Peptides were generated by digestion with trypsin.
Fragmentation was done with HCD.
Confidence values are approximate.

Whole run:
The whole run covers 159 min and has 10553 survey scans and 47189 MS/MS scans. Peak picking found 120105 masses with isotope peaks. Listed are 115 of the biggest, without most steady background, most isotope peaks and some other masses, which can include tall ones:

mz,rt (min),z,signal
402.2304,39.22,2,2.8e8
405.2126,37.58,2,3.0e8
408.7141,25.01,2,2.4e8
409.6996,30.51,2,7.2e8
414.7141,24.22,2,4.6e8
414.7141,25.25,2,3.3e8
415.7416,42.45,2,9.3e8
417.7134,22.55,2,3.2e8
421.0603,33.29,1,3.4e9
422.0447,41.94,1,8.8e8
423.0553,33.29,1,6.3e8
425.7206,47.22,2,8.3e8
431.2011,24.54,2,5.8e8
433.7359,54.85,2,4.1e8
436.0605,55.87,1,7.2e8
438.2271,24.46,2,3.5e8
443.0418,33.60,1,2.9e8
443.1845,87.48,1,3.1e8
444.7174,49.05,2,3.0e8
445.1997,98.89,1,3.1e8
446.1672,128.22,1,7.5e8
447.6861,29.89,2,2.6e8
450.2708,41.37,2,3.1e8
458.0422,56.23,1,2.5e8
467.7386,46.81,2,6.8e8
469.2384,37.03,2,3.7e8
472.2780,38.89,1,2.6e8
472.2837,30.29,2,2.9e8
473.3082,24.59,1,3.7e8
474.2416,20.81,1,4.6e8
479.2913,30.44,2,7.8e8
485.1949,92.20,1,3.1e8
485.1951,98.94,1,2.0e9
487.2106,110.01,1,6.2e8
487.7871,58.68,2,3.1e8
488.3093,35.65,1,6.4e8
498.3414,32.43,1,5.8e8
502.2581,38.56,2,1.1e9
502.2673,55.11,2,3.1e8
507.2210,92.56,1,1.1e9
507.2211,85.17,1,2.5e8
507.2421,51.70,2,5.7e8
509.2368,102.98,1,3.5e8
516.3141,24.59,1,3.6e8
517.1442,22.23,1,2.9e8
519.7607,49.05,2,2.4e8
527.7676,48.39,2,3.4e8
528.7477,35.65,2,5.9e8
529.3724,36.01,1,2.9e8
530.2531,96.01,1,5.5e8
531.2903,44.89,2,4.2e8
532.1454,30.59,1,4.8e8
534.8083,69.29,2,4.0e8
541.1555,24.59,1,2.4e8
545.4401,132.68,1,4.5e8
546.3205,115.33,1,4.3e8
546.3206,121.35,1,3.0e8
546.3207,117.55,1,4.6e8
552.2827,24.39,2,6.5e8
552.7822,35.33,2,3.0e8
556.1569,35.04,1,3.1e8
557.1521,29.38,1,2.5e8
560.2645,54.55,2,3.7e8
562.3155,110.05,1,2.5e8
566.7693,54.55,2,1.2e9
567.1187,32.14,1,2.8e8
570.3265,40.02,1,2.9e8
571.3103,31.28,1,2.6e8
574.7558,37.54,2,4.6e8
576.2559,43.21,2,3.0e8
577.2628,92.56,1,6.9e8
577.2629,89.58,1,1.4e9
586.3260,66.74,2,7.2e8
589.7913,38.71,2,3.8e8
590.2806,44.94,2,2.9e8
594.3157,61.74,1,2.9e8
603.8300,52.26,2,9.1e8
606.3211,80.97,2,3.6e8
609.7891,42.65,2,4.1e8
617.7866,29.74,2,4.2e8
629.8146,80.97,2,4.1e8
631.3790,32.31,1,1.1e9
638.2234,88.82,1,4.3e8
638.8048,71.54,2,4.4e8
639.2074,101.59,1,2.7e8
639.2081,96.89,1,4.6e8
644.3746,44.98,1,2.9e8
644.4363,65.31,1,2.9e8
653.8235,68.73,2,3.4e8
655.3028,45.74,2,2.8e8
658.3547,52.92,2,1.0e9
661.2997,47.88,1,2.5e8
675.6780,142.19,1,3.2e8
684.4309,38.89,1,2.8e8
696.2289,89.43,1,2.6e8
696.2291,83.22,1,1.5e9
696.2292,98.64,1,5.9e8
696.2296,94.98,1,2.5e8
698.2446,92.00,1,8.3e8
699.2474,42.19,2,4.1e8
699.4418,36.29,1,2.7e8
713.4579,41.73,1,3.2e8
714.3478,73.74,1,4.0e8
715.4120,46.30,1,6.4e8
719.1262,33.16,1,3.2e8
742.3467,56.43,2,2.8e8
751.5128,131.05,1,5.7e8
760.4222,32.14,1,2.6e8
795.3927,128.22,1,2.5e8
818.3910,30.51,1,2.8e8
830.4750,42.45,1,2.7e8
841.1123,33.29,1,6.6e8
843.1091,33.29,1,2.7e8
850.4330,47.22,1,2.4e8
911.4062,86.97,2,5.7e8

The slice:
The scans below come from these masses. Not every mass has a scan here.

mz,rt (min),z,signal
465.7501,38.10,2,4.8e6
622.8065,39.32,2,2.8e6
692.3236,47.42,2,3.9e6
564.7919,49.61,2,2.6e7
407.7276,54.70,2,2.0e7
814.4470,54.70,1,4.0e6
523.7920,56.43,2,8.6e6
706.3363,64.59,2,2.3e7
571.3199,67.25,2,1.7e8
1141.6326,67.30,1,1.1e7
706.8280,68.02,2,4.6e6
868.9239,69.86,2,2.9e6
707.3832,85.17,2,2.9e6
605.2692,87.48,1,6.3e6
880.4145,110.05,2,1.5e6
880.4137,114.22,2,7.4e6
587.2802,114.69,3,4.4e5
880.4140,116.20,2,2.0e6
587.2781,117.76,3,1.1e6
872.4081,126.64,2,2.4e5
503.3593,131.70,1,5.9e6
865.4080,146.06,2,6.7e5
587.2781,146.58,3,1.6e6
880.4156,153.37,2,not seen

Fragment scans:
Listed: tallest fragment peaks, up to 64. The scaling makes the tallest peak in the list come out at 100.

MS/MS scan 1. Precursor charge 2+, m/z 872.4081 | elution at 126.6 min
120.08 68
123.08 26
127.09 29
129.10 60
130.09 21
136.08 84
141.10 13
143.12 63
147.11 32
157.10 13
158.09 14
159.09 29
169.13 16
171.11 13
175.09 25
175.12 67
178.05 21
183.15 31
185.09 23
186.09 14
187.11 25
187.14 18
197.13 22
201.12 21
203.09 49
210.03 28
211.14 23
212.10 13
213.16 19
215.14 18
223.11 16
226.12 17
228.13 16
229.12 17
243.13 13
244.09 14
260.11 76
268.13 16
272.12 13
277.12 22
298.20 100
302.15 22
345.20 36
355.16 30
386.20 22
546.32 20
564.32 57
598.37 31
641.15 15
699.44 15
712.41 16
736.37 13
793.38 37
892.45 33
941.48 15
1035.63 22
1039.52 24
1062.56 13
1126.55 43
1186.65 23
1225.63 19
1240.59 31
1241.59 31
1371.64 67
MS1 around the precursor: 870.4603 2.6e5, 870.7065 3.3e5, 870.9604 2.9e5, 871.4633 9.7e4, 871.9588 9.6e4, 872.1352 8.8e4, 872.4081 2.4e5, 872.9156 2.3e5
Top candidate: no peptide assigned

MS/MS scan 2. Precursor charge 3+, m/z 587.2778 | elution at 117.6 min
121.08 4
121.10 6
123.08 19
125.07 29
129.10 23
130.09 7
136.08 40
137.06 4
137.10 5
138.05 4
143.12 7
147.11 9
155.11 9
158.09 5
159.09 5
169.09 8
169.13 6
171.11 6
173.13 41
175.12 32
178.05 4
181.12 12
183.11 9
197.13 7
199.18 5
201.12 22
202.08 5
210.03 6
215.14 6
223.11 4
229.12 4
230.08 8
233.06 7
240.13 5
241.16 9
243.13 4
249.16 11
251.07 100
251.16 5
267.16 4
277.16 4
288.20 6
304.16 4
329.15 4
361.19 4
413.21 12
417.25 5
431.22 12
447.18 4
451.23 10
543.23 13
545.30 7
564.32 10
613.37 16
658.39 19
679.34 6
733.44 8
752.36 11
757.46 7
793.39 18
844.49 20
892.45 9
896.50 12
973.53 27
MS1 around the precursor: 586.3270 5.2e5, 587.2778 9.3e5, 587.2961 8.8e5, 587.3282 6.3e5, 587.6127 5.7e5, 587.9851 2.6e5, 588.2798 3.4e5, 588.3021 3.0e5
Top candidate: no reliable match

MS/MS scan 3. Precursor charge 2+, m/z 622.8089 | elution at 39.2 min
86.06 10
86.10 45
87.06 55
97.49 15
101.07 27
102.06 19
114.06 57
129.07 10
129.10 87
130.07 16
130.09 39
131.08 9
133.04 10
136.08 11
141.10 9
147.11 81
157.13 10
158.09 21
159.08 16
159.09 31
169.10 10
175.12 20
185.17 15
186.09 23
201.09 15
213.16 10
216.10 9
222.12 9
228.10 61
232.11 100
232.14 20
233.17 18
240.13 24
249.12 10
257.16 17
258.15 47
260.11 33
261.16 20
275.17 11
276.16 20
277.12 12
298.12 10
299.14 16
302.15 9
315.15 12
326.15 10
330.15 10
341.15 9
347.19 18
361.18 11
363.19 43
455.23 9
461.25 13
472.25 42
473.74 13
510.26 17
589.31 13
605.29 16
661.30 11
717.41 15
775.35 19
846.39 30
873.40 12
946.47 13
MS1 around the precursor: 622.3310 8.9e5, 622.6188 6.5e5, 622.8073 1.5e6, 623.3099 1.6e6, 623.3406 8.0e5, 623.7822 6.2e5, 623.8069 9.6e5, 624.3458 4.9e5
Top candidate: [Acetyl]-ANANDKQWQK - almost certain, 99%
Assignments: a1 86.06; imm N 87.06; imm Q 101.07; b1 114.06; y1-H2O 129.10; y1-NH3 130.09; y1 147.11; imm W 159.09; b2 228.10; y2-H2O 257.16; y2-NH3 258.15; y2 275.17; b3 299.14; y3 461.25; y7^2+ 473.74; y4 589.31; y5 717.41; y7 946.47

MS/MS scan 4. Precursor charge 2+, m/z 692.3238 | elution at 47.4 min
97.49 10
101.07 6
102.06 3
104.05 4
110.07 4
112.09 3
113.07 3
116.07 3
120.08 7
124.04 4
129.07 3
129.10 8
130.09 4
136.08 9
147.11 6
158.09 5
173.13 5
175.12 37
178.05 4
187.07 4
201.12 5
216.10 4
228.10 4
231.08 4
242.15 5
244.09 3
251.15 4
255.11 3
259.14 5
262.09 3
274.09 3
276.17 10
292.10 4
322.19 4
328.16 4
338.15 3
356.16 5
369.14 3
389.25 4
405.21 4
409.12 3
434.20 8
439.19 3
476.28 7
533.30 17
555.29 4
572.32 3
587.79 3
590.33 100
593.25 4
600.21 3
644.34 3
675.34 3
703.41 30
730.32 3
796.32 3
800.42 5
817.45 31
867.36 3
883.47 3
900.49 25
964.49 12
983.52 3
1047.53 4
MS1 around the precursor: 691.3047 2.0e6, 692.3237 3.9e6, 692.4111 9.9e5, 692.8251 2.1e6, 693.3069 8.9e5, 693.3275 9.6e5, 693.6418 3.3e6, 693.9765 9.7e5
Top candidate: AGSGM[Oxidation]M[Oxidation]NLGGSLTR - almost certain, 99%
Assignments: a2 101.07; imm M 104.05; imm R-NH3 112.09; b2 129.07; y1-NH3 158.09; internal-SL-CO 173.13; y1 175.12; internal-SL 201.12; b3 216.10; b4-H2O 255.11; y2-NH3 259.14; internal-M[Oxidation]N 262.09; internal-SGM[Oxidation]-H2O 274.09; y2 276.17; internal-SGM[Oxidation] 292.10; b5-CH4SO 356.16; y3 389.25; internal-M[Oxidation]M[Oxidation]N 409.12; y4 476.28; y5 533.30; y6-H2O 572.32; y6 590.33; y7 703.41; b8-CH4SO 730.32; y8-NH3 800.42; y8 817.45; y9-CH4SO 900.49; y9 964.49; y10-CH4SO 1047.53

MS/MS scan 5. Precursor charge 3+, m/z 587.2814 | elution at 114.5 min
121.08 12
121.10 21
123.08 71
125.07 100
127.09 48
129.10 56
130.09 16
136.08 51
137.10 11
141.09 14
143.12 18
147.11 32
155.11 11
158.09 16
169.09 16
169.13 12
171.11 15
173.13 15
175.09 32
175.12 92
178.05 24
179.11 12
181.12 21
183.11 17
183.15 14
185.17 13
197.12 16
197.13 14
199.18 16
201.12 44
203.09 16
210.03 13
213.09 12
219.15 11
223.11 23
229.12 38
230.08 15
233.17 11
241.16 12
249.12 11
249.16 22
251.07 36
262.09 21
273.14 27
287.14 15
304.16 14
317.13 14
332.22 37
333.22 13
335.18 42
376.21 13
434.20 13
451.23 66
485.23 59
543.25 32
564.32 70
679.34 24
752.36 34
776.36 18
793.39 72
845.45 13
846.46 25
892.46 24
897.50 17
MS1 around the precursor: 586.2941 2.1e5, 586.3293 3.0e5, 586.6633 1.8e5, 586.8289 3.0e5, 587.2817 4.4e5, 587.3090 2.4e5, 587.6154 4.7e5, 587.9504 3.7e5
Top candidate: no reliable match

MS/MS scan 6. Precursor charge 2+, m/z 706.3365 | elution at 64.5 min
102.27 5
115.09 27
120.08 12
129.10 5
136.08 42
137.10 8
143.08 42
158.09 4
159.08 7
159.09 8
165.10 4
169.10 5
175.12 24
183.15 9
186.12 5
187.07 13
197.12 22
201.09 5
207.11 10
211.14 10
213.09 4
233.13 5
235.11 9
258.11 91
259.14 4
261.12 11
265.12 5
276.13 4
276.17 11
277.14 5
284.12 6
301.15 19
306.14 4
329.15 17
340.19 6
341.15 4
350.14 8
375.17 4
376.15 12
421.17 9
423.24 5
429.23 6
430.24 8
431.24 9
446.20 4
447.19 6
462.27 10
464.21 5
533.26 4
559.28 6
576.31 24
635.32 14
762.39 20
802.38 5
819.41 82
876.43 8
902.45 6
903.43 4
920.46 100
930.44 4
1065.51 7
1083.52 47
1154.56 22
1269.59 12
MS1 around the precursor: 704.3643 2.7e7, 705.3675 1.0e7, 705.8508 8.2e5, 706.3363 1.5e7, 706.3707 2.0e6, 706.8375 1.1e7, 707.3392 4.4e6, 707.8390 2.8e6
Top candidate: AADAYTGWNSVTR - almost certain, 99%
Assignments: a2 115.09; imm Y 136.08; b2 143.08; y1-NH3 158.09; internal-TG 159.08; imm W 159.09; y1 175.12; internal-AD 187.07; internal-AY-CO 207.11; internal-AY 235.11; b3 258.11; y2-NH3 259.14; internal-YT 265.12; y2 276.17; a4 301.15; b4 329.15; internal-DAY 350.14; internal-ADAY 421.17; y4 462.27; y9-H2O^2+ 533.26; y5-NH3 559.28; y5 576.31; y6 762.39; y7-NH3 802.38; y7 819.41; y8-H2O 902.45; y8-NH3 903.43; y8 920.46; y9-H2O 1065.51; y9 1083.52; y10 1154.56; y11 1269.59

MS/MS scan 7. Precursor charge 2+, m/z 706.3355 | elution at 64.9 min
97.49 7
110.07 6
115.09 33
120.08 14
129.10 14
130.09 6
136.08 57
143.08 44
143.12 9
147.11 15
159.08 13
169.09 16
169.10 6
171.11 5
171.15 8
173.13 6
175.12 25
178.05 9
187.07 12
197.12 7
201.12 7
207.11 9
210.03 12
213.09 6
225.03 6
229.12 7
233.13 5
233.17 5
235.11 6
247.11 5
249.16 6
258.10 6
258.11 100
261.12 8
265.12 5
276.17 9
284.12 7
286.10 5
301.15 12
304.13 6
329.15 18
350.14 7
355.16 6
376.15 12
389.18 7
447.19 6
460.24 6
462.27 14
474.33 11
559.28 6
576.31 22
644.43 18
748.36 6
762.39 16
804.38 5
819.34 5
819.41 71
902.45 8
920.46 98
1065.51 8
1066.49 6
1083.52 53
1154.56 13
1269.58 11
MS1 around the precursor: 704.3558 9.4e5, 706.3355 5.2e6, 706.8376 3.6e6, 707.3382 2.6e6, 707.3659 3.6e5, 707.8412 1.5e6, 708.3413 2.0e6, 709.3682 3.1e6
Same precursor as scan 6 and at about the same time. Shared peaks include scan 6's y4, y5, y6, y7, y8, y9, y10 and y11.
Top candidate: AADAYTGWNSVTR - almost certain, 99%
Assignments: a2 115.09; imm Y 136.08; b2 143.08; internal-TG 159.08; internal-VT-CO 173.13; y1 175.12; internal-AD 187.07; internal-VT 201.12; internal-AY-CO 207.11; internal-AY 235.11; internal-YT-H2O 247.11; b3 258.11; internal-YT 265.12; y2 276.17; a4 301.15; b4 329.15; internal-DAY 350.14; y4 462.27; y5-NH3 559.28; y5 576.31; y6 762.39; y7 819.41; y8-H2O 902.45; y8 920.46; y9-H2O 1065.51; y9-NH3 1066.49; y9 1083.52; y10 1154.56; y11 1269.58

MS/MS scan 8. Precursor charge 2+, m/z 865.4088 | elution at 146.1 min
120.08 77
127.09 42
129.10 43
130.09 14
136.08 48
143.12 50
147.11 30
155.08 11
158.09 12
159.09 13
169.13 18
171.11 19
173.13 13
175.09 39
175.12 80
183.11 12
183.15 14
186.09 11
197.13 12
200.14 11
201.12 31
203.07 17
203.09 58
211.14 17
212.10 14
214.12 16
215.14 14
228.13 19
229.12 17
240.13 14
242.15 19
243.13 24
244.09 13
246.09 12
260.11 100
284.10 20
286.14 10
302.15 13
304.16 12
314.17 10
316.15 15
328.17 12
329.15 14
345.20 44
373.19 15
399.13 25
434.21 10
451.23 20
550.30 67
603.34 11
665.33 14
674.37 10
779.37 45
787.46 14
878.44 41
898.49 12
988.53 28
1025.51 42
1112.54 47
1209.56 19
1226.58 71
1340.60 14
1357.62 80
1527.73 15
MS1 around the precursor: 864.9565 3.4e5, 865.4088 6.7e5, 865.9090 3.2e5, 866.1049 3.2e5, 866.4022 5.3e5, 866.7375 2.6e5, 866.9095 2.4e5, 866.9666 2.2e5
Top candidate: AMGIMNSFVNDVFER - almost certain, 99%
Assignments: imm F 120.08; internal-GI-CO 143.12; y1-NH3 158.09; internal-GI 171.11; a2 175.09; y1 175.12; b2 203.09; internal-VN 214.12; internal-MN 246.09; b3 260.11; internal-MGI 302.15; y2 304.16; internal-VND 329.15; a4 345.20; b4 373.19; y3-NH3 434.21; y3 451.23; y4 550.30; y5 665.33; y6 779.37; y7 878.44; y8 1025.51; y9 1112.54; y10-NH3 1209.56; y10 1226.58; y11-NH3 1340.60; y11 1357.62; y13 1527.73

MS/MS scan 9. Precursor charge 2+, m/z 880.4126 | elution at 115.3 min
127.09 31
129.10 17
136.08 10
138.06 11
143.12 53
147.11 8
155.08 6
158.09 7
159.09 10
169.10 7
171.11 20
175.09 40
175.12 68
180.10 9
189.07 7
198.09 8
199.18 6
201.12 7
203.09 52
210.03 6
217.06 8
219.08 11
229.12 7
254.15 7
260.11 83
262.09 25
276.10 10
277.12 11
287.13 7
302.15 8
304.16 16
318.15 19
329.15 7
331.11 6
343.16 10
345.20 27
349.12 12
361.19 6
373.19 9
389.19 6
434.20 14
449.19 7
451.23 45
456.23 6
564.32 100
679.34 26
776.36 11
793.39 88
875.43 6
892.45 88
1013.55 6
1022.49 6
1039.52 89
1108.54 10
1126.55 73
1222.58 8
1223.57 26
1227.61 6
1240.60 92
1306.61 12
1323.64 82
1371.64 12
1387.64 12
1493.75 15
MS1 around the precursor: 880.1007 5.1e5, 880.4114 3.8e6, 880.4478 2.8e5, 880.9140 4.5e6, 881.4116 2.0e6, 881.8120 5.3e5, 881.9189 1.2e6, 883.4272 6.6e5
Top candidate: unknown

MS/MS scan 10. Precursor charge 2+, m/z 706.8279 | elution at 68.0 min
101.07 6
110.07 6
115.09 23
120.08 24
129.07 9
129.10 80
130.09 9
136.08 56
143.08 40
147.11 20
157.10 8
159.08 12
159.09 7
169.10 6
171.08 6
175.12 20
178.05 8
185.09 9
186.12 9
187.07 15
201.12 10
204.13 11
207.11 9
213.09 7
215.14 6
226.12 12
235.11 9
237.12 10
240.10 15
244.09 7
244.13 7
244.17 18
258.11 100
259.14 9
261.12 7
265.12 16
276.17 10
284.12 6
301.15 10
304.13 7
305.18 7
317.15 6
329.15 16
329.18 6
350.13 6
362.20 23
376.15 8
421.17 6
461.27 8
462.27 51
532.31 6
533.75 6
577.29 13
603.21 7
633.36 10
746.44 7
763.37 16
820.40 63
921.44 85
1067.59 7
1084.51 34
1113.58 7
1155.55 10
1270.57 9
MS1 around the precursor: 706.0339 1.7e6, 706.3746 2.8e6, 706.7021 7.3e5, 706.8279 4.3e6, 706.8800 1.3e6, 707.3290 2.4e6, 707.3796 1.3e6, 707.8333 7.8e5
Relative to scan 6, this peptide measures about 0.98 Da heavier. Recurring here: scan 6's b2, b3, b4, y1, y2 and y4. Moved by the same mass: that scan's y5 to 577.29, y6 to 763.37, y7 to 820.40, y8 to 921.44, y9 to 1084.51.
Top candidate: AADAYTGWN[Deamidated]SVTR - almost certain, 99%
Assignments: a2 115.09; imm Y 136.08; b2 143.08; internal-TG 159.08; imm W 159.09; y1 175.12; internal-AD 187.07; internal-VT 201.12; internal-AY-CO 207.11; internal-AY 235.11; internal-YT-CO 237.12; b3-H2O 240.10; b3 258.11; y2-NH3 259.14; internal-YT 265.12; y2 276.17; a4 301.15; b4 329.15; internal-DAY 350.13; internal-ADAY 421.17; y4 462.27; y9-H2O^2+ 533.75; y5 577.29; y6 763.37; y7 820.40; y8 921.44; y9 1084.51; y10 1155.55; y11 1270.57

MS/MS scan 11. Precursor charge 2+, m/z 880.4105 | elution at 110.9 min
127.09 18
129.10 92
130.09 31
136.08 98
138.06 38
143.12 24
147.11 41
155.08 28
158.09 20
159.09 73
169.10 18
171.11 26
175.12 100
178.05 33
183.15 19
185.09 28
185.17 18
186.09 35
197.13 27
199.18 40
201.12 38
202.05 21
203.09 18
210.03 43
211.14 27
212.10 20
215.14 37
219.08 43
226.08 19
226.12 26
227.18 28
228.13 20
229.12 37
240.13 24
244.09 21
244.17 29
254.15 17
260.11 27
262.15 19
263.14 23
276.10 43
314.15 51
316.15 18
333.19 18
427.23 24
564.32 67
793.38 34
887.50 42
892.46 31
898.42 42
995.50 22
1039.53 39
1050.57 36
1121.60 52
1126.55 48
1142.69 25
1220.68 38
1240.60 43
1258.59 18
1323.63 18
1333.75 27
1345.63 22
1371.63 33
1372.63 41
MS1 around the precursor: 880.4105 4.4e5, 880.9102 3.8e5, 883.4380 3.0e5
Top candidate: no confident match

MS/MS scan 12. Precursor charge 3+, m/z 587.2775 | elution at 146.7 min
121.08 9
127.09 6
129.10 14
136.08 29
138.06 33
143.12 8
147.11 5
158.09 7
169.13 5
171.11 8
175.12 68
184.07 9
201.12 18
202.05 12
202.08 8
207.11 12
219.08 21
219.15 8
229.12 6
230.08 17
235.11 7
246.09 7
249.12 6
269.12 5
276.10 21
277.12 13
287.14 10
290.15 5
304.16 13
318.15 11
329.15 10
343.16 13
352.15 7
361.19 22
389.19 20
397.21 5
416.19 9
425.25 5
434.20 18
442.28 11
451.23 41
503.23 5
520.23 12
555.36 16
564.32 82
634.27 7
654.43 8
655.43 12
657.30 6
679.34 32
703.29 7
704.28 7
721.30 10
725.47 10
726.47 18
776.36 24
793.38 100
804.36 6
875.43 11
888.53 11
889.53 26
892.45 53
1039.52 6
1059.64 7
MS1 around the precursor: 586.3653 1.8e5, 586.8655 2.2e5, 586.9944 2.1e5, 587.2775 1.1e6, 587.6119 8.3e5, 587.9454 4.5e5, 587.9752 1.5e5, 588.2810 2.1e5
Top candidate: no confident match

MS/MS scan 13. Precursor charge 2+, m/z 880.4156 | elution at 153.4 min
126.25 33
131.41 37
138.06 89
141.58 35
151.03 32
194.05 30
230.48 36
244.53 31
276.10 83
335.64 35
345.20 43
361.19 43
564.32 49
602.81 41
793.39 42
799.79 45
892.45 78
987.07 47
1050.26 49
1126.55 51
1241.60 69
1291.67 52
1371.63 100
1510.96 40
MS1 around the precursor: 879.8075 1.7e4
Top candidate: GMSIMNSFVNDLFER - about even, 40% or anything else - about even, 60%
Assignments: b3 276.10; internal-FVN 361.19; y4 564.32; y6 793.39; y7 892.45; y9 1126.55; y11 1371.63

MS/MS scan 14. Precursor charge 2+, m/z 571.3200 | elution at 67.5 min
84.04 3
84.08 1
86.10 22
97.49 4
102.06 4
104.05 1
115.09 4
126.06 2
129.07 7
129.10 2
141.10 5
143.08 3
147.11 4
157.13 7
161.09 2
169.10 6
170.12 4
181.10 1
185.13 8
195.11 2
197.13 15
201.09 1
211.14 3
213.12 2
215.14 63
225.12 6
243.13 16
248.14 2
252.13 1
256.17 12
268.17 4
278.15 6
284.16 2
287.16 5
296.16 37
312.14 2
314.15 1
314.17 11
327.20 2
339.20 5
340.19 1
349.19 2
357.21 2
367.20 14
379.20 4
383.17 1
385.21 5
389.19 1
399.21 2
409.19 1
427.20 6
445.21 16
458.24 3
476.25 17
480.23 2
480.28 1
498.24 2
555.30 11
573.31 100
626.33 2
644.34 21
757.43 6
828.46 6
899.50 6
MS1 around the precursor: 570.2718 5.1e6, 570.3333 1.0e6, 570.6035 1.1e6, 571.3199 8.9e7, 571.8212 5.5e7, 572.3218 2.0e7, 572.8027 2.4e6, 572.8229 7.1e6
Top candidate: EIAALAPPTMK - almost certain, 99%
Assignments: imm E-H2O 84.04; imm K-NH3 84.08; imm L/I 86.10; a1 102.06; imm M 104.05; internal-AA-CO 115.09; y1-H2O 129.10; internal-AP-CO 141.10; internal-AA 143.08; y1 147.11; internal-IA-CO 157.13; internal-AP 169.10; internal-IA 185.13; internal-PP 195.11; a2 215.14; b2-H2O 225.12; b2 243.13; internal-IAA 256.17; y2 278.15; y5^2+ 287.16; b3-H2O 296.16; b3 314.17; internal-AALA 327.20; a4 357.21; b4-H2O 367.20; y3 379.20; b4 385.21; internal-PPTM 427.20; y4-H2O 458.24; y4 476.25; b5-H2O 480.28; y5-H2O 555.30; y5 573.31; y6-H2O 626.33; y6 644.34; y7 757.43; y8 828.46; y9 899.50

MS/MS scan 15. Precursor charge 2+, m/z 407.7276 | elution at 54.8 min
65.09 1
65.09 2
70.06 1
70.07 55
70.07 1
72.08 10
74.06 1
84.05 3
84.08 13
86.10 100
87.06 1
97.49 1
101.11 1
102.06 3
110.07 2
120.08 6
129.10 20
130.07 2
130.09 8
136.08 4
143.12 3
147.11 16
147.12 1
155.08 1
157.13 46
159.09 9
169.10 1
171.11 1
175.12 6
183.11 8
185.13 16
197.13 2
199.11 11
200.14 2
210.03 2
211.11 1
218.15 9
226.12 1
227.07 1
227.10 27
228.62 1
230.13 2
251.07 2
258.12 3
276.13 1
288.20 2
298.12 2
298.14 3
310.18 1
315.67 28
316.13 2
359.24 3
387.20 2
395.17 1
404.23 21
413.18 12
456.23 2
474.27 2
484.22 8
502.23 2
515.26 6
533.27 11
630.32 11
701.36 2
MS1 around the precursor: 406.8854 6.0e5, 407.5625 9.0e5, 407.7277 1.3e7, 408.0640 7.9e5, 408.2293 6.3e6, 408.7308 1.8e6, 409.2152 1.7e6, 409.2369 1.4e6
Top candidate: LAPEWAK - almost certain, 99%
Assignments: imm P 70.07; imm E-H2O 84.05; imm K-NH3 84.08; imm L/I 86.10; imm K 101.11; imm E 102.06; y1-H2O 129.10; y1-NH3 130.09; y1 147.11; a2 157.13; imm W 159.09; internal-AP 169.10; b2 185.13; internal-PE-CO 199.11; y2-H2O 200.14; y2 218.15; internal-PE 227.10; internal-WA-CO 230.13; internal-WA 258.12; internal-EW-H2O 298.12; internal-APE 298.14; y5^2+ 315.67; internal-EW 316.13; y3-NH3 387.20; internal-PEW-H2O 395.17; y3 404.23; internal-PEW 413.18; internal-APEW 484.22; y4-H2O 515.26; y4 533.27; y5 630.32; y6 701.36

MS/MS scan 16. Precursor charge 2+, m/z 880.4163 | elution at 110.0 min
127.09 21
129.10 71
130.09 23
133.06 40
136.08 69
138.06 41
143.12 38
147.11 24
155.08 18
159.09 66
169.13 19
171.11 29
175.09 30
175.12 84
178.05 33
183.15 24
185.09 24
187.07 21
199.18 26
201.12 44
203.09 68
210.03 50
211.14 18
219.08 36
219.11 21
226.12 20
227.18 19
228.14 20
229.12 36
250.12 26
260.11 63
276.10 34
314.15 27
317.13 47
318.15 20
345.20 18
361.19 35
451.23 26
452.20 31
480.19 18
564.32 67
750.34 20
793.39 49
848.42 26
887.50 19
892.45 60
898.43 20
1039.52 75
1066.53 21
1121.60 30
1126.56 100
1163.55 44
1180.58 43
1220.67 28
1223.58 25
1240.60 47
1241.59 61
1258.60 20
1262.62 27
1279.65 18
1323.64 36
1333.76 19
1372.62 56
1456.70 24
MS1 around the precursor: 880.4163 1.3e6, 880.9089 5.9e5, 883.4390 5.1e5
Top candidate: unassigned

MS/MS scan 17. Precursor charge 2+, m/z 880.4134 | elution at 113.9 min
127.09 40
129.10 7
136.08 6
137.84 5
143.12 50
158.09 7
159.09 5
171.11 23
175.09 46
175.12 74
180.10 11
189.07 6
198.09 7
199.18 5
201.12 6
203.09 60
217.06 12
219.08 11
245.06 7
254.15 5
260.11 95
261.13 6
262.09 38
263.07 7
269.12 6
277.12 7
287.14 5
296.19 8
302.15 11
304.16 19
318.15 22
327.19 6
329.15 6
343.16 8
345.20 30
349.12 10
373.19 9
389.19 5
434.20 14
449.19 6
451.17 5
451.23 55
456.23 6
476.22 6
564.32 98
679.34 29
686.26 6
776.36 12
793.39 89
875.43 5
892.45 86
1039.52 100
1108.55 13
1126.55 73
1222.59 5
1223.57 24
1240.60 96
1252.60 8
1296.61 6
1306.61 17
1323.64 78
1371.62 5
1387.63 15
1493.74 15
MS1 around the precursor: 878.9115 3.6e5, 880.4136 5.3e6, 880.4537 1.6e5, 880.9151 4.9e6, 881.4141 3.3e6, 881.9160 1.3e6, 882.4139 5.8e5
Top candidate: unassigned

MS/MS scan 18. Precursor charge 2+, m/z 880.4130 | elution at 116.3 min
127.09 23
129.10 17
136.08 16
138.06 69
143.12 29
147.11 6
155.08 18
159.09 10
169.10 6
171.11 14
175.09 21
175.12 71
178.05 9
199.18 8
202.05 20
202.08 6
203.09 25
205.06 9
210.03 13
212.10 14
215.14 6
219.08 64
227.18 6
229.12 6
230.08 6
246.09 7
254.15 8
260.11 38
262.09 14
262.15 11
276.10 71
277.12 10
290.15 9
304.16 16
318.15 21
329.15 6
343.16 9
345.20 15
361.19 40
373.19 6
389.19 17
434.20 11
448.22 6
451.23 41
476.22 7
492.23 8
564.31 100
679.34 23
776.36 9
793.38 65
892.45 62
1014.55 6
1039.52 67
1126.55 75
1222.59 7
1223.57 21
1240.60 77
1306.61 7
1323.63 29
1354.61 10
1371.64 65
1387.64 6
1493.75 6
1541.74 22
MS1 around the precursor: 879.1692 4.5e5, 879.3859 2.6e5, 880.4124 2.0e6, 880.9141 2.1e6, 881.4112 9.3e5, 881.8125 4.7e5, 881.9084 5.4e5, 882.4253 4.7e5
Top candidate: not identified

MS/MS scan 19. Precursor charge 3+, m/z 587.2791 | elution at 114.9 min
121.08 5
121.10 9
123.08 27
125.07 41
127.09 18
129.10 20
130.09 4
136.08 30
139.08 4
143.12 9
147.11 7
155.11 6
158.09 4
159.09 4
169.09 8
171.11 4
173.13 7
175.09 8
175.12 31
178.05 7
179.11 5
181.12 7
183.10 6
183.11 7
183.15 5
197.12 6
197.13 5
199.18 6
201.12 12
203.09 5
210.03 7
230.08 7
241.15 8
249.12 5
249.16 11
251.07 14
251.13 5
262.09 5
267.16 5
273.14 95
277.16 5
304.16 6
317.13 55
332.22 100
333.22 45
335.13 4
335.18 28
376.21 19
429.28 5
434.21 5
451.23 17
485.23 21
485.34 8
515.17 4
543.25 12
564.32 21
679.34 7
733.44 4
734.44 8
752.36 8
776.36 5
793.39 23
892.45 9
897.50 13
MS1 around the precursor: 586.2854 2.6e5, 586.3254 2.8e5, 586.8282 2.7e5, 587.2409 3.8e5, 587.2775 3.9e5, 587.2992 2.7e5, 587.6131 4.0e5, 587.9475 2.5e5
Top candidate: no peptide assigned

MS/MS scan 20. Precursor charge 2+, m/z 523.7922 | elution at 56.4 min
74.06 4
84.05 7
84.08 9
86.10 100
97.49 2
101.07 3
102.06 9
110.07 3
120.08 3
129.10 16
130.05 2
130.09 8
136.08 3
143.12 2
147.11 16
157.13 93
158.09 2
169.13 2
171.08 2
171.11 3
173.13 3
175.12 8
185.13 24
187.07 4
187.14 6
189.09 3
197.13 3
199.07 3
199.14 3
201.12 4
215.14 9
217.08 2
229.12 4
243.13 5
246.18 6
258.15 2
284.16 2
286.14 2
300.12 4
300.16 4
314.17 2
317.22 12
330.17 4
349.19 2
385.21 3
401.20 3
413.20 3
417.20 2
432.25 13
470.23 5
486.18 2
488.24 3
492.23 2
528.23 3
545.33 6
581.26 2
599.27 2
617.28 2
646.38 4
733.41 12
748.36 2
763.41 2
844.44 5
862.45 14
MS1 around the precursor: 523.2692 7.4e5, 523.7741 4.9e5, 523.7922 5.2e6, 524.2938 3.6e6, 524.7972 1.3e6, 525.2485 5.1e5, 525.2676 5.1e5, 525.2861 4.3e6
Top candidate: ALESTIDAVK - almost certain, 99%
Assignments: imm T 74.06; imm E-H2O 84.05; imm K-NH3 84.08; imm L/I 86.10; imm E 102.06; y1-H2O 129.10; y1-NH3 130.09; internal-AV-CO 143.12; y1 147.11; a2 157.13; internal-ST-H2O 171.08; internal-AV 171.11; b2 185.13; internal-DA 187.07; internal-TI-CO 187.14; internal-ST 189.09; internal-TI-H2O 197.13; internal-ES-H2O 199.07; internal-ID-CO 201.12; internal-TI 215.14; internal-ES 217.08; internal-ID 229.12; internal-LE 243.13; y2 246.18; internal-DAV 286.14; internal-IDA 300.16; b3 314.17; y3 317.22; internal-LES 330.17; b4 401.20; internal-STID 417.20; y4 432.25; y5 545.33; y6 646.38; y7 733.41; y8-H2O 844.44; y8 862.45

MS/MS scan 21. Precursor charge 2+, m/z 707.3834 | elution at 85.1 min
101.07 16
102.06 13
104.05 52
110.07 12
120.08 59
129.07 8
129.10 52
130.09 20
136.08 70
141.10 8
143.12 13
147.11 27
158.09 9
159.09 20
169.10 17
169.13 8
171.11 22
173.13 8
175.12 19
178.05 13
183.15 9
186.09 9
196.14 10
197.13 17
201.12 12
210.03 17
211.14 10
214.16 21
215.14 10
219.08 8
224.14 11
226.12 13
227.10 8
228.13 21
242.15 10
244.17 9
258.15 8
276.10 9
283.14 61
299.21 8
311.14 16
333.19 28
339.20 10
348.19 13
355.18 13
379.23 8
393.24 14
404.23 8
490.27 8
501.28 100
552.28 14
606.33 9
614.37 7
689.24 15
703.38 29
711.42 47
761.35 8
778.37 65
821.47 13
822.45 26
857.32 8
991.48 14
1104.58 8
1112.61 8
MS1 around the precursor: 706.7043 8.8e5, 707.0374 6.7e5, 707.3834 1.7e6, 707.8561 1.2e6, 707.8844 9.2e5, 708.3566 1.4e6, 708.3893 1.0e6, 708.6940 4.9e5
Top candidate: LGMSSVQPLPAWK - almost certain, 99%
Assignments: imm Q 101.07; imm M 104.05; y1-H2O 129.10; y1-NH3 130.09; a2 143.12; y1 147.11; imm W 159.09; b2 171.11; internal-GMS 276.10; y2 333.19; internal-QPL 339.20; internal-PAW 355.18; internal-PLPA 379.23; y3 404.23; y4 501.28; y5 614.37; y6 711.42; y7-NH3 822.45; y10 1112.61

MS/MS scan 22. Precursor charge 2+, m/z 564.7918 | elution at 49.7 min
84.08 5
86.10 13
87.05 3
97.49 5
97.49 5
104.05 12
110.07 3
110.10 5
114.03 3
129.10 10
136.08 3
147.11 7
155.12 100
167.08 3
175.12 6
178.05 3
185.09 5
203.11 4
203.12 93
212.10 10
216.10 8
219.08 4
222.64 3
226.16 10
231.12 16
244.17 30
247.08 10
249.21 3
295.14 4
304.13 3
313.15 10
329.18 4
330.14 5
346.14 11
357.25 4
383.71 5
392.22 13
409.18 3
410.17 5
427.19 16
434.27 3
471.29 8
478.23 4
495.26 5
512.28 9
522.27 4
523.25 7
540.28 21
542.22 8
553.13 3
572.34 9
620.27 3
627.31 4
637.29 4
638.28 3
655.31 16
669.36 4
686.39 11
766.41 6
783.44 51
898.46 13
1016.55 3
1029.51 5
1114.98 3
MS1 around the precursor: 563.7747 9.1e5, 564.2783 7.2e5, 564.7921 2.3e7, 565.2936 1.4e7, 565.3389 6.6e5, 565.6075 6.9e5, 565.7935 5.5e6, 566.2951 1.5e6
Top candidate: VMDPNTNLPK - almost certain, 99%
Assignments: imm K-NH3 84.08; imm L/I 86.10; imm M 104.05; y1-H2O 129.10; y1 147.11; a2 203.12; internal-PN 212.10; internal-NT 216.10; internal-MD-CO 219.08; y2-H2O 226.16; b2 231.12; y2 244.17; internal-MD 247.08; internal-PNT-H2O 295.14; internal-PNT 313.15; internal-TNL 329.18; internal-NTN 330.14; b3 346.14; y3 357.25; y7-NH3^2+ 383.71; y7^2+ 392.22; internal-PNTN 427.19; y4 471.29; internal-PNTNL 540.28; y5 572.34; y6-NH3 669.36; y6 686.39; y7-NH3 766.41; y7 783.44; y8 898.46; y9 1029.51

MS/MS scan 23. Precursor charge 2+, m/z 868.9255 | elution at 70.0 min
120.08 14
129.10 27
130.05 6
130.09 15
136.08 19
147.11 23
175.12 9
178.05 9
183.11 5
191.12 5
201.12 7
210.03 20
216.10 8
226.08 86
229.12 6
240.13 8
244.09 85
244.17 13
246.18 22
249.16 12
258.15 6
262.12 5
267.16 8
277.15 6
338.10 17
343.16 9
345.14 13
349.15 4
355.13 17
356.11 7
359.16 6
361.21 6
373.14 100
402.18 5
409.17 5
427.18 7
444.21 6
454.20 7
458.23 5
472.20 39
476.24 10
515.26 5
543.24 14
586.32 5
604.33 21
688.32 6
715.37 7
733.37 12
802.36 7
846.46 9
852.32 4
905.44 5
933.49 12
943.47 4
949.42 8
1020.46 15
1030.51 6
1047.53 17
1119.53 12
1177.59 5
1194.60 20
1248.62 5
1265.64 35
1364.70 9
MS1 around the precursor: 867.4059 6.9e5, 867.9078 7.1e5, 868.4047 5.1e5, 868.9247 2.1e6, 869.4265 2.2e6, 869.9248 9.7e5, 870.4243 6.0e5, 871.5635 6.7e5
Top candidate: [Acetyl]-SNEVAFNSLEKDDVK - almost certain, 99%
Assignments: imm F 120.08; y1-H2O 129.10; b1 130.05; y1-NH3 130.09; y1 147.11; internal-SL-H2O 183.11; internal-SL 201.12; a2 216.10; b2-H2O 226.08; internal-EV 229.12; internal-EK-H2O 240.13; b2 244.09; y2 246.18; internal-EK 258.15; internal-FN 262.12; internal-NEV 343.16; a3 345.14; internal-FNS 349.15; b3-H2O 355.13; b3-NH3 356.11; internal-KDD 359.16; y3 361.21; b3 373.14; a4 444.21; b4-H2O 454.20; y4-H2O 458.23; b4 472.20; y4 476.24; y9-H2O^2+ 515.26; b5 543.24; y5-H2O 586.32; y5 604.33; y6-H2O 715.37; y6 733.37; y7 846.46; y8 933.49; y9-NH3 1030.51; y9 1047.53; y10-NH3 1177.59; y10 1194.60; y11-NH3 1248.62; y11 1265.64; y12 1364.70

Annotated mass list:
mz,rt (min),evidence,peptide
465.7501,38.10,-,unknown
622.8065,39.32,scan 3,[Acetyl]-ANANDKQWQK
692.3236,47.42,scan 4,AGSGM[Oxidation]M[Oxidation]NLGGSLTR
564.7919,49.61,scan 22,VMDPNTNLPK
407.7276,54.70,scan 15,LAPEWAK
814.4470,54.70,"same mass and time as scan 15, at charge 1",LAPEWAK
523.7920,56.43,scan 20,ALESTIDAVK
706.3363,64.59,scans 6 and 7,AADAYTGWNSVTR
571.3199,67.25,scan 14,EIAALAPPTMK
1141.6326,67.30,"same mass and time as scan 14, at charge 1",EIAALAPPTMK
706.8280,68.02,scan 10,AADAYTGWN[Deamidated]SVTR
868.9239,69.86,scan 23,[Acetyl]-SNEVAFNSLEKDDVK
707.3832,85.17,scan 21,LGMSSVQPLPAWK
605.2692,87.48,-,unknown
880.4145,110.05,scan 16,unknown
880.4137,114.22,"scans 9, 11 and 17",unknown
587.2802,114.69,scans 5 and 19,unknown
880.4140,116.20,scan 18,unknown
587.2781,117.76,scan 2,unknown
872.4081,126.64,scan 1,unknown
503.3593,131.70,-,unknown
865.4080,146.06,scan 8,AMGIMNSFVNDVFER
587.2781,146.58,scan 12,unknown
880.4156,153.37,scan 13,GMSIMNSFVNDLFER (only a guess)